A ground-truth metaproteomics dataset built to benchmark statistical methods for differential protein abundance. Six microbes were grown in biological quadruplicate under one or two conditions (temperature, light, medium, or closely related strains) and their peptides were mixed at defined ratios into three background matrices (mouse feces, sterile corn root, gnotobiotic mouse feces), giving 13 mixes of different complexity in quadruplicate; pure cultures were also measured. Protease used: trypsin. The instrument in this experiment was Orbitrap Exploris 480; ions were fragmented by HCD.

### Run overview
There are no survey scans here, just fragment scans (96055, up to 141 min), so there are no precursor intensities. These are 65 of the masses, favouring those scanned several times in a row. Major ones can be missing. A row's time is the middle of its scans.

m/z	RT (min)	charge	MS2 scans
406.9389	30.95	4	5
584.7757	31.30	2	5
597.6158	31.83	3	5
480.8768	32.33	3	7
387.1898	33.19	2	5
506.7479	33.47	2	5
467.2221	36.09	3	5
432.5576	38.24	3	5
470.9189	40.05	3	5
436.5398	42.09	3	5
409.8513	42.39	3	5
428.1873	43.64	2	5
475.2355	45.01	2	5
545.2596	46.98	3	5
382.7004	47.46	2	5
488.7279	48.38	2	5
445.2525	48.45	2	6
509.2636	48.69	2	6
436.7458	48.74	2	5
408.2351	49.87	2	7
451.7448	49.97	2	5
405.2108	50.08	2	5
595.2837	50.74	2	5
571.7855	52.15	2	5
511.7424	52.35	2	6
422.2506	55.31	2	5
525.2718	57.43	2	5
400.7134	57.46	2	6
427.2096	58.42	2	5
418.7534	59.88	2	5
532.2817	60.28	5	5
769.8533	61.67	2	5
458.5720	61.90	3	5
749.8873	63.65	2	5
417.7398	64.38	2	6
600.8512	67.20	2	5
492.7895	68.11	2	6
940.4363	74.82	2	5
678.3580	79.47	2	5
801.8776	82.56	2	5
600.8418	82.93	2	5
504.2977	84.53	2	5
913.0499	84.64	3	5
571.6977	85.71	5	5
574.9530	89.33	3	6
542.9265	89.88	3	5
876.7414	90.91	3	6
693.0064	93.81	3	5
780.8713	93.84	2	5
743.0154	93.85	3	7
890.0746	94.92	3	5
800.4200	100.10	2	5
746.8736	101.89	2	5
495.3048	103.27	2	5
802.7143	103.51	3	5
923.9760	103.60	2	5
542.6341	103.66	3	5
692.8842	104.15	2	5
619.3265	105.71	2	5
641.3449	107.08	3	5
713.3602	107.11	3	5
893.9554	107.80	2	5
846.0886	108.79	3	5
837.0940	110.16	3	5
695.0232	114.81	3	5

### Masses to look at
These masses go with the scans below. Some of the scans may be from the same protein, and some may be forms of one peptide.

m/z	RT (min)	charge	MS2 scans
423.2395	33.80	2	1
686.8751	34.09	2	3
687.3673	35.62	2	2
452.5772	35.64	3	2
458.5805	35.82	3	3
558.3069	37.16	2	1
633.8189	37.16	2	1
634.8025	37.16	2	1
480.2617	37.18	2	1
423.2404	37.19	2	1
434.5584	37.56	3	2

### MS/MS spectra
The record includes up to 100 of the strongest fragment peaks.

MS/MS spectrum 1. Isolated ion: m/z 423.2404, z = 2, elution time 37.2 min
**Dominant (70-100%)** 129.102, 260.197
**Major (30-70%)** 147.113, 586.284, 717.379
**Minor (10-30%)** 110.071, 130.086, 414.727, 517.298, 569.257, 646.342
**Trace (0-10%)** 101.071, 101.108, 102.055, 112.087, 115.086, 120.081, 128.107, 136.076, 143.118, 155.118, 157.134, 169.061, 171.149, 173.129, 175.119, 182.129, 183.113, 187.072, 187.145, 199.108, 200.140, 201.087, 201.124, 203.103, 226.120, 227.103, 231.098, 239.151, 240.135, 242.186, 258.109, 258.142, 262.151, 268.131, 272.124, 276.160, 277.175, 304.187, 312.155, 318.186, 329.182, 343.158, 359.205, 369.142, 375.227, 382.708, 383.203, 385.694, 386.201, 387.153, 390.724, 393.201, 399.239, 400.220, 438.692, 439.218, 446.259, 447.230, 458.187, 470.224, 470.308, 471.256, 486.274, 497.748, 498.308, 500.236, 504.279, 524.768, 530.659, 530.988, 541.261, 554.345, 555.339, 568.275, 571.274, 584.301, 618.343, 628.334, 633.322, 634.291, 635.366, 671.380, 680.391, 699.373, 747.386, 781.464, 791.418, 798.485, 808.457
Interpretation: KAEAADIK
ID confidence: 99%
Source protein: Large ribosomal subunit protein bL12 (rplL, Q1MIF0, Rhizobium johnstonii)
Labelled peaks: y1-H2O = 129.102 | y2 = 260.197 | y1 = 147.113 | b6 = 586.284 | y7 = 717.379 | y1-NH3 = 130.086 | y6 = 646.342 | precursor-NH3²⁺ = 414.727 | b6-NH3 = 569.257 | y5 = 517.298 | y2-H2O = 242.186 | imm E = 102.055 | b7 = 699.373 | y3 = 375.227 | a1 = 101.108 | internal EAAD = 387.153 | b2 = 200.140 | y6-H2O = 628.334 | b2-NH3 = 183.113 | internal AAD = 258.109 | internal AE = 201.087 | internal AD = 187.072 | b5 = 471.256 | y4 = 446.259 | b3 = 329.182 | b3-NH3 = 312.155 | b6-H2O = 568.275 | b4 = 400.220 | internal AEA = 272.124 | b2-H2O = 182.129

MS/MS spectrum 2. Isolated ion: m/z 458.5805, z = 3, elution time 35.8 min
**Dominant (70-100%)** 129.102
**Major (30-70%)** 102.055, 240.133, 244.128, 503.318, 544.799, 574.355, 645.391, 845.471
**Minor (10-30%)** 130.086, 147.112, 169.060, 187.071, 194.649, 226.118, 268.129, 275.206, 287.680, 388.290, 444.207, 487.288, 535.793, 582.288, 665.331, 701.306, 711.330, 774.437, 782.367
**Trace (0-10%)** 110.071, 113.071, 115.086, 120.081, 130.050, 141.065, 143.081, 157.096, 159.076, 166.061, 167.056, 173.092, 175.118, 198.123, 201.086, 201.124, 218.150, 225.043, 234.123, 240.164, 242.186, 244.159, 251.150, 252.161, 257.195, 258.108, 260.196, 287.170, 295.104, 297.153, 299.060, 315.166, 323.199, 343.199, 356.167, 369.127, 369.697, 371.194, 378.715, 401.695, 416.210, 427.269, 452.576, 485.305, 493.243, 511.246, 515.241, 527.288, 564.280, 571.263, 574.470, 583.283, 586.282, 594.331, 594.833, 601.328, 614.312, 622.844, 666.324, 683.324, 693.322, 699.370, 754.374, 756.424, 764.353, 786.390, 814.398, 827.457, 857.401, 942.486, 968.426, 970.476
Interpretation: EGVN[+0.9840]KAEAADIKK
ID confidence: 99%
Source protein: Large ribosomal subunit protein bL12 (rplL, Q1MIF0, Rhizobium johnstonii)
Labelled peaks: y1-H2O = 129.102 | y10²⁺ = 544.799 | y5 = 574.355 | y8 = 845.471 | y4 = 503.318 | a1 = 102.055 | internal N[+0.9840]K = 244.128 | y6 = 645.391 | y1 = 147.112 | b7-H2O = 711.330 | y3 = 388.290 | b2-H2O = 169.060 | b8-H2O = 782.367 | y2 = 275.206 | y10-H2O²⁺ = 535.793 | b2 = 187.071 | b6-H2O = 582.288 | y7 = 774.437 | internal N[+0.9840]KAE = 444.207 | y9²⁺ = 487.288 | y3²⁺ = 194.649 | y5²⁺ = 287.680 | b3-H2O = 268.129 | y1-NH3 = 130.086 | y6²⁺ = 323.199 | internal AE = 201.086 | internal N[+0.9840]KA = 315.166 | y12²⁺ = 622.844 | internal IK = 242.186 | precursor-H2O³⁺ = 452.576 | y4²⁺ = 252.161 | a2 = 159.076 | b10-H2O = 968.426 | internal AE-CO = 173.092 | y2-H2O = 257.195 | b5-H2O = 511.246 | y11²⁺ iso1 = 594.833 | y11²⁺ = 594.331 | y8-H2O = 827.457 | internal VN[+0.9840]K = 343.199 | internal AA-CO = 115.086 | internal AAD = 258.108 | y7-H2O²⁺ = 378.715 | y7-H2O = 756.424 | b12²⁺ = 614.312 | internal GV = 157.096 | internal AADI = 371.194 | internal AA = 143.081 | b7-H2O²⁺ = 356.167 | y4-H2O = 485.305

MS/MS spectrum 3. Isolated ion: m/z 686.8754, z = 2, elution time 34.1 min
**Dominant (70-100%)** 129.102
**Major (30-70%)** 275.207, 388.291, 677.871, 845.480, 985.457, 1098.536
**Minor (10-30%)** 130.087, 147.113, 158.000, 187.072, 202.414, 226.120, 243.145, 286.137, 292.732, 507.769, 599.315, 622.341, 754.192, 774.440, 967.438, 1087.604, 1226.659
Against scan 2, the neutral mass is about 0.98 Da lighter. Shared peaks include that scan's b2, y1, y2, y3, y7 and y8.
Interpretation: EGVNKAEAADIKK
ID confidence: 99%
Source protein: Large ribosomal subunit protein bL12 (rplL, Q1MIF0, Rhizobium johnstonii)
Labelled peaks: y1-H2O = 129.102 | precursor-H2O²⁺ = 677.871 | y8 = 845.480 | b11 = 1098.536 | y3 = 388.291 | b10 = 985.457 | y2 = 275.207 | y1 = 147.113 | y10 = 1087.604 | b6 = 599.315 | b10-H2O = 967.438 | b2 = 187.072 | y7 = 774.440 | y1-NH3 = 130.087 | b12 = 1226.659 | internal NK = 243.145 | b3 = 286.137

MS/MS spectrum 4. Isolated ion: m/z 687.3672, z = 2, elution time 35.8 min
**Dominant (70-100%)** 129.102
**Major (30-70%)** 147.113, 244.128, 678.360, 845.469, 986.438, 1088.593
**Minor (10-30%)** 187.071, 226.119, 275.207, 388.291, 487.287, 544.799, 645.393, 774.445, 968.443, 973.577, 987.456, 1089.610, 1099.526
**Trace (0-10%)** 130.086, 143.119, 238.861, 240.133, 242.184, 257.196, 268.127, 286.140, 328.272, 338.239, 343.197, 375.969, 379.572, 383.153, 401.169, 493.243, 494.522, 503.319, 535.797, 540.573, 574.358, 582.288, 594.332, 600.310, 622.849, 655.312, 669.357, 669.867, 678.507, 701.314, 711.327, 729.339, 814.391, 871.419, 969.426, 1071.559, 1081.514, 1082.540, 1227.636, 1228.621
Same neutral mass as scan 2, at another charge and at about the same time. The peaks in common include scan 2's y5, y6, y7, y8, y9²⁺, y10²⁺, y11²⁺ and y12²⁺.
Interpretation: EGVN[+0.9840]KAEAADIKK
ID confidence: 99%
Source protein: Large ribosomal subunit protein bL12 (rplL, Q1MIF0, Rhizobium johnstonii)
Labelled peaks: y1-H2O = 129.102 | precursor-H2O²⁺ = 678.360 | y8 = 845.469 | y10 = 1088.593 | y1 = 147.113 | b10 = 986.438 | internal N[+0.9840]K = 244.128 | y3 = 388.291 | y10²⁺ = 544.799 | b2 = 187.071 | y2 = 275.207 | b11 = 1099.526 | y9²⁺ = 487.287 | y7 = 774.445 | y6 = 645.393 | y9 = 973.577 | b10-H2O = 968.443 | y1-NH3 = 130.086 | b3 = 286.140 | b4 = 401.169 | b11-H2O = 1081.514 | y10-NH3 = 1071.559 | b12 = 1227.636 | b3-H2O = 268.127 | y11²⁺ = 594.332 | internal IK = 242.184 | internal VN[+0.9840]K = 343.197 | y12²⁺ = 622.849 | b6-H2O = 582.288 | b10-NH3 = 969.426 | y10-H2O²⁺ = 535.797 | y5 = 574.358 | b7-H2O = 711.327 | b4-H2O = 383.153 | b7 = 729.339 | b6 = 600.310 | y4 = 503.319 | b9 = 871.419 | y2-H2O = 257.196

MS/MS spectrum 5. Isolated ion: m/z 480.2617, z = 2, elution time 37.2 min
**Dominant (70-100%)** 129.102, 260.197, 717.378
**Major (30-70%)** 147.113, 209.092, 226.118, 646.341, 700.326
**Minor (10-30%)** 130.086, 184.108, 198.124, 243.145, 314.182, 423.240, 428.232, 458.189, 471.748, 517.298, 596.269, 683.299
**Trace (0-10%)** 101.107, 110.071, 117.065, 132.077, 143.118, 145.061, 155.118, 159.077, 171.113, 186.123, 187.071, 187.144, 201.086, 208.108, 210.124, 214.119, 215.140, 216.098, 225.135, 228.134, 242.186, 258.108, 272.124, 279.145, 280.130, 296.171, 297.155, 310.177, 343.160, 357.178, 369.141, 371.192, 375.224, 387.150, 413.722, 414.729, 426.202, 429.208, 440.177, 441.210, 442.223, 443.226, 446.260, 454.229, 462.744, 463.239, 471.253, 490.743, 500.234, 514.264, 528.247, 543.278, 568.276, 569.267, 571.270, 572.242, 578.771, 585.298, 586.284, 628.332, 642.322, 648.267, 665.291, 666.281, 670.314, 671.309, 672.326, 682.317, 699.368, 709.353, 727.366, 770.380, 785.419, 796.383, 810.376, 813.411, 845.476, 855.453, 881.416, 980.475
Compared with scan 1, this peptide measures about 114.04 Da heavier. Shared peaks include scan 1's y1, y2, y3, y4, y5, y6 and y7. Shifted by that mass: scan 1's b2 to 314.182 (b3 here), b3 to 443.226 (b4 here), b4 to 514.264 (b5 here), b5 to 585.298 (b6 here), b6 to 700.326 (b7 here).
Interpretation: NKAEAADIK
ID confidence: 99%
Source protein: Large ribosomal subunit protein bL12 (rplL, Q1MIF0, Rhizobium johnstonii)
Labelled peaks: y7 = 717.378 | y1-H2O = 129.102 | y2 = 260.197 | y1 = 147.113 | b7 = 700.326 | y6 = 646.341 | b2-NH3 = 226.118 | b2 = 243.145 | b3 = 314.182 | precursor-NH3²⁺ = 471.748 | y1-NH3 = 130.086 | y5 = 517.298 | b7-NH3 = 683.299 | y8²⁺ = 423.240 | b3-NH3 = 297.155 | b3-H2O = 296.171 | y2-H2O = 242.186 | b4 = 443.226 | b2-H2O = 225.135 | b8 = 813.411 | y6-H2O = 628.332 | y4 = 446.260 | y3 = 375.224 | internal EAAD = 387.150 | internal AAD = 258.108 | b5 = 514.264 | internal AEA = 272.124 | b8-NH3 = 796.383 | b6 = 585.298 | y8 = 845.476 | y7-H2O = 699.368 | b7-H2O = 682.317 | precursor-H2O²⁺ = 471.253 | internal AE = 201.086 | imm K = 101.107 | y8-NH3²⁺ = 414.729 | b6-NH3 = 568.276 | internal AD = 187.071 | b4-NH3 = 426.202 | internal AADI = 371.192 | internal AD-CO = 159.077 | internal AEAA = 343.160 | a8 = 785.419

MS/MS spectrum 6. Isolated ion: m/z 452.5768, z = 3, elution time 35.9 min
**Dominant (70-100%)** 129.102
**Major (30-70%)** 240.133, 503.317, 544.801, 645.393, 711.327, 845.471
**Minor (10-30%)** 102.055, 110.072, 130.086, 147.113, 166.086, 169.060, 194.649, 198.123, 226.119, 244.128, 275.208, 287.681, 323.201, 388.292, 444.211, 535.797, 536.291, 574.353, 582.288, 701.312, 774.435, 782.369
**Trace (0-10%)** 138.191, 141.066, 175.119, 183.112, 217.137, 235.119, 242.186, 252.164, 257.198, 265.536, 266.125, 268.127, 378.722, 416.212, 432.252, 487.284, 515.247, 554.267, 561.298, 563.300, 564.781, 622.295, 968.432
Against scan 3, the neutral mass is about 17.03 Da lighter. Shared peaks include that scan's y1, y2, y3, y7 and y8. Shifted by that mass: that scan's b6 to 582.288, b10 to 968.432.
Interpretation: EGVN[-17.0265]KAEAADIKK
ID confidence: 75%
Source protein: Large ribosomal subunit protein bL12 (rplL, Q1MIF0, Rhizobium johnstonii), if the peptide is right
Labelled peaks: y1-H2O = 129.102 | y4 = 503.317 | y8 = 845.471 | b7 = 711.327 | y6 = 645.393 | y5 = 574.353 | y1 = 147.113 | y2 = 275.208 | y3 = 388.292 | internal N[-17.0265]K = 226.119 | b8 = 782.369 | a1 = 102.055 | internal N[-17.0265]K-CO = 198.123 | y1-NH3 = 130.086 | b2-H2O = 169.060 | b6 = 582.288 | y7 = 774.435 | y6²⁺ = 323.201 | y3²⁺ = 194.649 | y5²⁺ = 287.681 | y10²⁺ = 535.797 | b10 = 968.432 | y9²⁺ = 487.284 | y2-H2O = 257.198 | internal IK = 242.186 | y4²⁺ = 252.164 | b3-H2O = 268.127

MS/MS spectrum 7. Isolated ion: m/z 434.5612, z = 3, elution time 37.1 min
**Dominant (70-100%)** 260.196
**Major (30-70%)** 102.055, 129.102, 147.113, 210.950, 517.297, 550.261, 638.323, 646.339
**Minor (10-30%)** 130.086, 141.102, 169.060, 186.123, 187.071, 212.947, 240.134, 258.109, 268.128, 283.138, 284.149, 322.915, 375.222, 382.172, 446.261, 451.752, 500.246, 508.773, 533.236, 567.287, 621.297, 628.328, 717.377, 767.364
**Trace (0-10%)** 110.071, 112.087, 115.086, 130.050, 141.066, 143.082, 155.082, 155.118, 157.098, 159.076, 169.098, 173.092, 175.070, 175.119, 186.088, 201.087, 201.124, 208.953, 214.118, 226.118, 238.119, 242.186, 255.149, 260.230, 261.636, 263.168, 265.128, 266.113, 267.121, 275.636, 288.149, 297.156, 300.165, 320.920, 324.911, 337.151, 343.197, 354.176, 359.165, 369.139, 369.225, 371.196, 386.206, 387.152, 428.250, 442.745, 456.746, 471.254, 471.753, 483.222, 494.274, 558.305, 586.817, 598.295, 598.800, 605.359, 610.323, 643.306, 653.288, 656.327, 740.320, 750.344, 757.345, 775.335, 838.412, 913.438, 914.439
Relative to scan 5, the neutral mass is about 342.15 Da heavier. The peaks in common include scan 5's y1, y2, y3, y4, y5, y6 and y7.
Interpretation: EGVNK[+57.0215]AEAADIK
ID confidence: 90%
Source protein: Large ribosomal subunit protein bL12 (rplL, Q1MIF0, Rhizobium johnstonii)
Labelled peaks: y2 = 260.196 | a1 = 102.055 | y5 = 517.297 | y1-H2O = 129.102 | y1 = 147.113 | b6-H2O = 638.323 | y6 = 646.339 | y4 = 446.261 | y7 = 717.377 | internal AAD = 258.109 | internal VN-CO = 186.123 | y9²⁺ = 508.773 | y6-H2O = 628.328 | b2-H2O = 169.060 | y3 = 375.222 | y1-NH3 = 130.086 | b5-H2O²⁺ = 284.149 | b2 = 187.071 | b7-H2O = 767.364 | internal NK[+57.0215]AE = 500.246 | b3-H2O = 268.128 | b4-H2O = 382.172 | b5-H2O = 567.287 | y8²⁺ = 451.752 | internal AE = 201.087 | internal NK[+57.0215] = 300.165 | y2-H2O = 242.186 | internal AA-CO = 115.086 | internal AA = 143.082 | internal VN = 214.118 | y11²⁺ = 586.817 | internal K[+57.0215]AE = 386.206 | internal AE-CO = 173.092 | internal EAAD = 387.152 | b8-H2O = 838.412 | y10²⁺ = 558.305 | y8-H2O²⁺ = 442.745 | internal GV = 157.098 | a2 = 159.076 | y4-H2O = 428.250

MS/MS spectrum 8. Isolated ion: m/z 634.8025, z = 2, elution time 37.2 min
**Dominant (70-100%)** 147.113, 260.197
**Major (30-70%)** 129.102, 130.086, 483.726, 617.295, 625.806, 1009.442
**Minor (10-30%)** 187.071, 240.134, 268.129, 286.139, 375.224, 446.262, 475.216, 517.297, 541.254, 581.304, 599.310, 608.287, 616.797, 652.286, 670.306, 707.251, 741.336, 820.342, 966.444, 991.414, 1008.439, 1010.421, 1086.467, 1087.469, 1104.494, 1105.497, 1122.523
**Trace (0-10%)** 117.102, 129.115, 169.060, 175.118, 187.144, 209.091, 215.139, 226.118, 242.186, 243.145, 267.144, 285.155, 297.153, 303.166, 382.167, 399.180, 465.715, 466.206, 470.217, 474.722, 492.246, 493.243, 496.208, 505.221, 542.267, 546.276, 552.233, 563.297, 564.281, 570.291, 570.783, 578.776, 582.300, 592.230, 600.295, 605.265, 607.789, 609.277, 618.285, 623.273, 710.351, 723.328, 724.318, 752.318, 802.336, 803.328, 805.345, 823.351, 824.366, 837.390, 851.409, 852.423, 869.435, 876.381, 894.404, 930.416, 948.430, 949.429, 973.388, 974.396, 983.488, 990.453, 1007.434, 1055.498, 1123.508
Compared with scan 7, the neutral mass is about 33.07 Da lighter. Shared peaks include scan 7's b2, y1, y2, y3, y4 and y5. Shifted by that mass, divided by the ion's charge: scan 7's y9²⁺ to 492.246, y11²⁺ to 570.291.
Interpretation: EGVNKAEAADIK with an aluminium ion in place of three protons (+23.958 Da); the site is not settled
ID confidence: 90%
Source protein: Large ribosomal subunit protein bL12 (rplL, Q1MIF0, Rhizobium johnstonii)
Labelled peaks: y1 = 147.113 | y2 = 260.197 | precursor-H2O²⁺ = 625.806 | y1-H2O = 129.102 | y9-NH3²⁺ = 483.726 | y1-NH3 = 130.086 | y3 = 375.224 | b10-H2O = 991.414 | b6-H2O = 581.304 | y6-H2O = 652.286 | y7 = 741.336 | y5 = 517.297 | b11-H2O iso1 = 1105.497 | b11-H2O = 1104.494 | b6 = 599.310 | y11-NH3 = 1122.523 | b3-H2O = 268.129 | b3 = 286.139 | y4 = 446.262 | y9-NH3 = 966.444 | b2 = 187.071 | y6 = 670.306 | b9-H2O = 876.381 | y7-H2O = 723.328 | y2-H2O = 242.186 | b10²⁺ = 505.221 | internal NK = 243.145 | y9²⁺ = 492.246 | b10-H2O²⁺ = 496.208 | y8 = 869.435 | b4-H2O = 382.167 | b7 = 752.318 | b9 = 894.404 | b8-H2O = 805.345 | y7-NH3 = 724.318 | y9 = 983.488 | b2-H2O = 169.060 | y8-H2O = 851.409 | b8 = 823.351 | y11²⁺ = 570.291

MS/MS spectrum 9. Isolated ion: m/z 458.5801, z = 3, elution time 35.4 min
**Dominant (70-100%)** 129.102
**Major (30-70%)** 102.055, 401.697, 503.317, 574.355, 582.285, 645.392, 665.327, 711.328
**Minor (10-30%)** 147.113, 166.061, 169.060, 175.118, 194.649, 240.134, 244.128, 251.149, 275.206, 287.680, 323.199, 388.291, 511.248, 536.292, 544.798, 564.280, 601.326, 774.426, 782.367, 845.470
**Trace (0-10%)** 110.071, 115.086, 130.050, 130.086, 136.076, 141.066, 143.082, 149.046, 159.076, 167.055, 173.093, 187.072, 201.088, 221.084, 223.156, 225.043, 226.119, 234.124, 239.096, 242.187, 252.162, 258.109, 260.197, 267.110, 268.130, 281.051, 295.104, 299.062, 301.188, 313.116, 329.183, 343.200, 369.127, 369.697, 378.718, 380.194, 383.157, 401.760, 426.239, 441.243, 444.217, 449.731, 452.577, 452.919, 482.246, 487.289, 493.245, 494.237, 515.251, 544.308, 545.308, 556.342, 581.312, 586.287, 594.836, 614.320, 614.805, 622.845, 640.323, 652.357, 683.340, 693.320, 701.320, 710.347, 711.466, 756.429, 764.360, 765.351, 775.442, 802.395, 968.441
Same precursor as scan 2 and at about the same time. The peaks in common include that scan's y5²⁺, y6, y6²⁺, y7, y8, y9²⁺, y10²⁺ and y12²⁺.
Interpretation: EGVN[+0.9840]KAEAADIKK
ID confidence: 99%
Source protein: Large ribosomal subunit protein bL12 (rplL, Q1MIF0, Rhizobium johnstonii)
Labelled peaks: y1-H2O = 129.102 | a1 = 102.055 | y4 = 503.317 | b7-H2O = 711.328 | y5 = 574.355 | b6-H2O = 582.285 | y6 = 645.392 | y1 = 147.113 | y3 = 388.291 | y2 = 275.206 | b8-H2O = 782.367 | y10²⁺ = 544.798 | b2-H2O = 169.060 | y3²⁺ = 194.649 | y8 = 845.470 | y6²⁺ = 323.199 | y5²⁺ = 287.680 | y7 = 774.426 | internal N[+0.9840]K = 244.128 | b5-H2O = 511.248 | y10-NH3²⁺ = 536.292 | y1-NH3 = 130.086 | y9²⁺ = 487.289 | b2 = 187.072 | b4-H2O = 383.157 | y4²⁺ = 252.162 | b3-H2O = 268.130 | internal IK = 242.187 | internal KAE = 329.183 | internal AA-CO = 115.086 | internal AAD = 258.109 | internal AE = 201.088 | y7-H2O²⁺ = 378.718 | y12²⁺ = 622.845 | y7-H2O = 756.429 | precursor-H2O³⁺ = 452.577 | internal AA = 143.082 | a2 = 159.076 | internal AE-CO = 173.093 | y5-H2O = 556.342

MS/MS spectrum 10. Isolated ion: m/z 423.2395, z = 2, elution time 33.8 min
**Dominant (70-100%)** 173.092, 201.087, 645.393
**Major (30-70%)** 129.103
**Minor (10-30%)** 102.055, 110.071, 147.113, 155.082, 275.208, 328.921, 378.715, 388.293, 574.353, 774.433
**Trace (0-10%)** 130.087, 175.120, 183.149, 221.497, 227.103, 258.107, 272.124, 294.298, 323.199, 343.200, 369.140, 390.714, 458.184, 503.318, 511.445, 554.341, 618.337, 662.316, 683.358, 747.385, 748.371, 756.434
Against scan 3, this peptide measures about 527.27 Da lighter. The peaks in common include that scan's y1, y2, y3 and y7. Moved by the same mass: that scan's b10 to 458.184 (b5 here).
Interpretation: AEAADIKK
ID confidence: 99%
Source protein: Large ribosomal subunit protein bL12 (rplL, Q1MIF0, Rhizobium johnstonii)
Labelled peaks: y6 = 645.393 | a2 = 173.092 | b2 = 201.087 | y1-H2O = 129.103 | y5 = 574.353 | imm E = 102.055 | y1 = 147.113 | y3 = 388.293 | y7-H2O²⁺ = 378.715 | y2 = 275.208 | y7 = 774.433 | b3 = 272.124 | internal AAD = 258.107 | y7-H2O = 756.434 | y1-NH3 = 130.087 | y4 = 503.318 | y6²⁺ = 323.199 | b5 = 458.184

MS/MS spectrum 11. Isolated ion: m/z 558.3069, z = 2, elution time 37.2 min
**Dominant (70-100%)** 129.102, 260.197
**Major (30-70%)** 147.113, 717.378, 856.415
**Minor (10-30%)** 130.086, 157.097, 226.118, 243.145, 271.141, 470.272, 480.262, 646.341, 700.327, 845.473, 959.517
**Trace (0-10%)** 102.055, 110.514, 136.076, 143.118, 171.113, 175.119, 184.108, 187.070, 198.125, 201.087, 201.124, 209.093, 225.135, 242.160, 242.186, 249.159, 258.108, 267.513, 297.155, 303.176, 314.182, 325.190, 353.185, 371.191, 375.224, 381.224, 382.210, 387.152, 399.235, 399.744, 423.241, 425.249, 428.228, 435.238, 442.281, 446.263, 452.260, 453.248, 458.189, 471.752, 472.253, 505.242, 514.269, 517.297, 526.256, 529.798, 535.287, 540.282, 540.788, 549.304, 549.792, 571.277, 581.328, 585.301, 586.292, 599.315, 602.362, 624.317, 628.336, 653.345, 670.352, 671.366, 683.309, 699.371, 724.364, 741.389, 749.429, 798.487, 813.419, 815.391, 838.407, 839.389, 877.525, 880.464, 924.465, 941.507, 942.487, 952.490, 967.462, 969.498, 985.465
Compared with scan 5, the neutral mass is about 156.09 Da heavier. The peaks in common include that scan's y2, y3, y4, y5, y6, y7, y8 and y8²⁺. Shifted by that mass: that scan's b2 to 399.235 (b4 here), b3 to 470.272 (b5 here), b4 to 599.315 (b6 here), b5 to 670.352 (b7 here), b6 to 741.389 (b8 here).
Interpretation: GVNKAEAADIK
ID confidence: 99%
Source protein: Large ribosomal subunit protein bL12 (rplL, Q1MIF0, Rhizobium johnstonii)
Labelled peaks: y2 = 260.197 | a2 = 129.102 | y7 = 717.378 | y1 = 147.113 | b9 = 856.415 | a3 = 243.145 | y6 = 646.341 | y9 = 959.517 | b2 = 157.097 | y8 = 845.473 | y9²⁺ = 480.262 | y1-NH3 = 130.086 | b5 = 470.272 | b3 = 271.141 | y5 = 517.297 | precursor-NH3²⁺ = 549.792 | b9-NH3 = 839.389 | y2-H2O = 242.186 | b6 = 599.315 | b10 = 969.498 | b7 = 670.352 | b5-H2O = 452.260 | b4 = 399.235 | b8 = 741.389 | y3 = 375.224 | y8²⁺ = 423.241 | y4 = 446.263 | y6-H2O = 628.336 | b4-NH3 = 382.210 | y9-NH3 = 942.487 | b9-H2O = 838.407 | b5-NH3 = 453.248 | internal NKA = 314.182 | y10²⁺ = 529.798 | y7-H2O = 699.371 | internal AAD = 258.108 | internal EAAD = 387.152 | a5 = 442.281 | y9-H2O = 941.507 | y9-NH3²⁺ = 471.752 | internal AADI = 371.191 | b4-H2O = 381.224 | b8-NH3 = 724.364 | precursor-H2O²⁺ = 549.304 | internal AD = 187.070 | internal AE = 201.087 | imm E = 102.055

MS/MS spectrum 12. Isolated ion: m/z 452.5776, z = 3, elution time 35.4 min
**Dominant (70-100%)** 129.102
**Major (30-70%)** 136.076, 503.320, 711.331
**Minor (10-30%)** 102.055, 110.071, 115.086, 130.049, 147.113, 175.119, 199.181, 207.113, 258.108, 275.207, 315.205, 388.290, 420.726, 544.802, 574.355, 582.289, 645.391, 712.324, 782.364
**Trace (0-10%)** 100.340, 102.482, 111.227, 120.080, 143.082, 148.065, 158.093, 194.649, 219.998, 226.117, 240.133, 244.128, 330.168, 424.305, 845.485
Against scan 3, the neutral mass is about 17.03 Da lighter. Recurring here: scan 3's y1, y2, y3 and y8. Moved by the same mass: that scan's b6 to 582.289.
Interpretation: EGVN[-17.0265]KAEAADIKK
ID confidence: 70%
Source protein: Large ribosomal subunit protein bL12 (rplL, Q1MIF0, Rhizobium johnstonii), if the peptide is right
Labelled peaks: y1-H2O = 129.102 | y4 = 503.320 | b7 = 711.331 | a1 = 102.055 | y5 = 574.355 | b6 = 582.289 | y6 = 645.391 | y1 = 147.113 | b8 = 782.364 | y3 = 388.290 | y2 = 275.207 | internal AAD = 258.108 | y8 = 845.485 | y3²⁺ = 194.649

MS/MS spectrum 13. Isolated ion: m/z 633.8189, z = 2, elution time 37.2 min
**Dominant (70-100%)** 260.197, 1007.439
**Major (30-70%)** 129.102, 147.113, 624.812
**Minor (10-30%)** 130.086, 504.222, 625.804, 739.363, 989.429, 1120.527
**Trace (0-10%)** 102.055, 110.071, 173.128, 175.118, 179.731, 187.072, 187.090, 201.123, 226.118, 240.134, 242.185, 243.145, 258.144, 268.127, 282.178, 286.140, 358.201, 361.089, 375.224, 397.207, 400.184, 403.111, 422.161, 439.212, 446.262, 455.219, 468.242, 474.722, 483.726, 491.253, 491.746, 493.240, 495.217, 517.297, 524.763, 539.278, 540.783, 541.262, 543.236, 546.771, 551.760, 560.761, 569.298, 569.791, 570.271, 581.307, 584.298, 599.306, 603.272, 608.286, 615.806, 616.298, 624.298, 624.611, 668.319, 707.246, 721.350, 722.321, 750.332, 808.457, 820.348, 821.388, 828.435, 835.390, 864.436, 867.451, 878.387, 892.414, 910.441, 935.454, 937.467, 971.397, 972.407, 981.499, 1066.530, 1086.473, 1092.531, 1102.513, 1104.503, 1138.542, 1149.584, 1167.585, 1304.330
Against scan 7, this peptide measures about 35.04 Da lighter. Recurring here: scan 7's b2, y1, y2, y3, y4 and y5. Moved by the same mass, divided by the ion's charge: scan 7's y9²⁺ to 491.253, y10²⁺ to 540.783, y11²⁺ to 569.298.
Interpretation: EGVNKAEAADIK with a sodium ion in place of a proton (+21.982 Da); the site is not settled
ID confidence: 90%
Source protein: Large ribosomal subunit protein bL12 (rplL, Q1MIF0, Rhizobium johnstonii)
Labelled peaks: b10 = 1007.439 | y2 = 260.197 | y1 = 147.113 | precursor-H2O²⁺ = 624.812 | y1-H2O = 129.102 | b11 = 1120.527 | y1-NH3 = 130.086 | b10-H2O = 989.429 | b10²⁺ = 504.222 | y7 = 739.363 | y11²⁺ = 569.298 | y2-H2O = 242.185 | b11²⁺ = 560.761 | b2 = 187.072 | y9 = 981.499 | y3 = 375.224 | y5 = 517.297 | b10-H2O²⁺ = 495.217 | b11-H2O = 1102.513 | b11-H2O²⁺ = 551.760 | b7 = 750.332 | y6 = 668.319 | y7-H2O = 721.350 | b3 = 286.140 | y9²⁺ = 491.253 | b9 = 892.414 | y8 = 867.451 | a11 = 1092.531 | a1 = 102.055 | b6 = 599.306 | b8 = 821.388 | internal NK = 243.145 | b6-H2O = 581.307 | y10²⁺ = 540.783 | b3-H2O = 268.127 | y4 = 446.262 | y3-NH3 = 358.201 | a3 = 258.144 | b4 = 400.184

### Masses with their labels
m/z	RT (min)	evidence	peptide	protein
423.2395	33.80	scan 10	AEAADIKK	rplL
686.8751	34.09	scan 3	EGVNKAEAADIKK	rplL
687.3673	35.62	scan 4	EGVN[+0.9840]KAEAADIKK	rplL
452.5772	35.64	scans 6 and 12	EGVN[-17.0265]KAEAADIKK (uncertain)	rplL, if the peptide is right
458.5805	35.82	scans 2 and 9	EGVN[+0.9840]KAEAADIKK	rplL
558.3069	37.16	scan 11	GVNKAEAADIK	rplL
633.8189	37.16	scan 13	EGVNKAEAADIK with a sodium ion in place of a proton (+21.982 Da) (unlocalised)	rplL
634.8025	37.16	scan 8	EGVNKAEAADIK with an aluminium ion in place of three protons (+23.958 Da); the site is not settled	rplL
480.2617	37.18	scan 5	NKAEAADIK	rplL
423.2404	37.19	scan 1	KAEAADIK	rplL
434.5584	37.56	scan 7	EGVNK[+57.0215]AEAADIK	rplL

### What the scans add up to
- Scans 1, 2, 3, 4, 5, 7, 8, 9, 10, 11 and 13: 6 peptides of Large ribosomal subunit protein bL12 (rplL, Q1MIF0, Rhizobium johnstonii). These scans cover residues 101-113 of its 125 residues. Scans 6 and 12 may belong here too.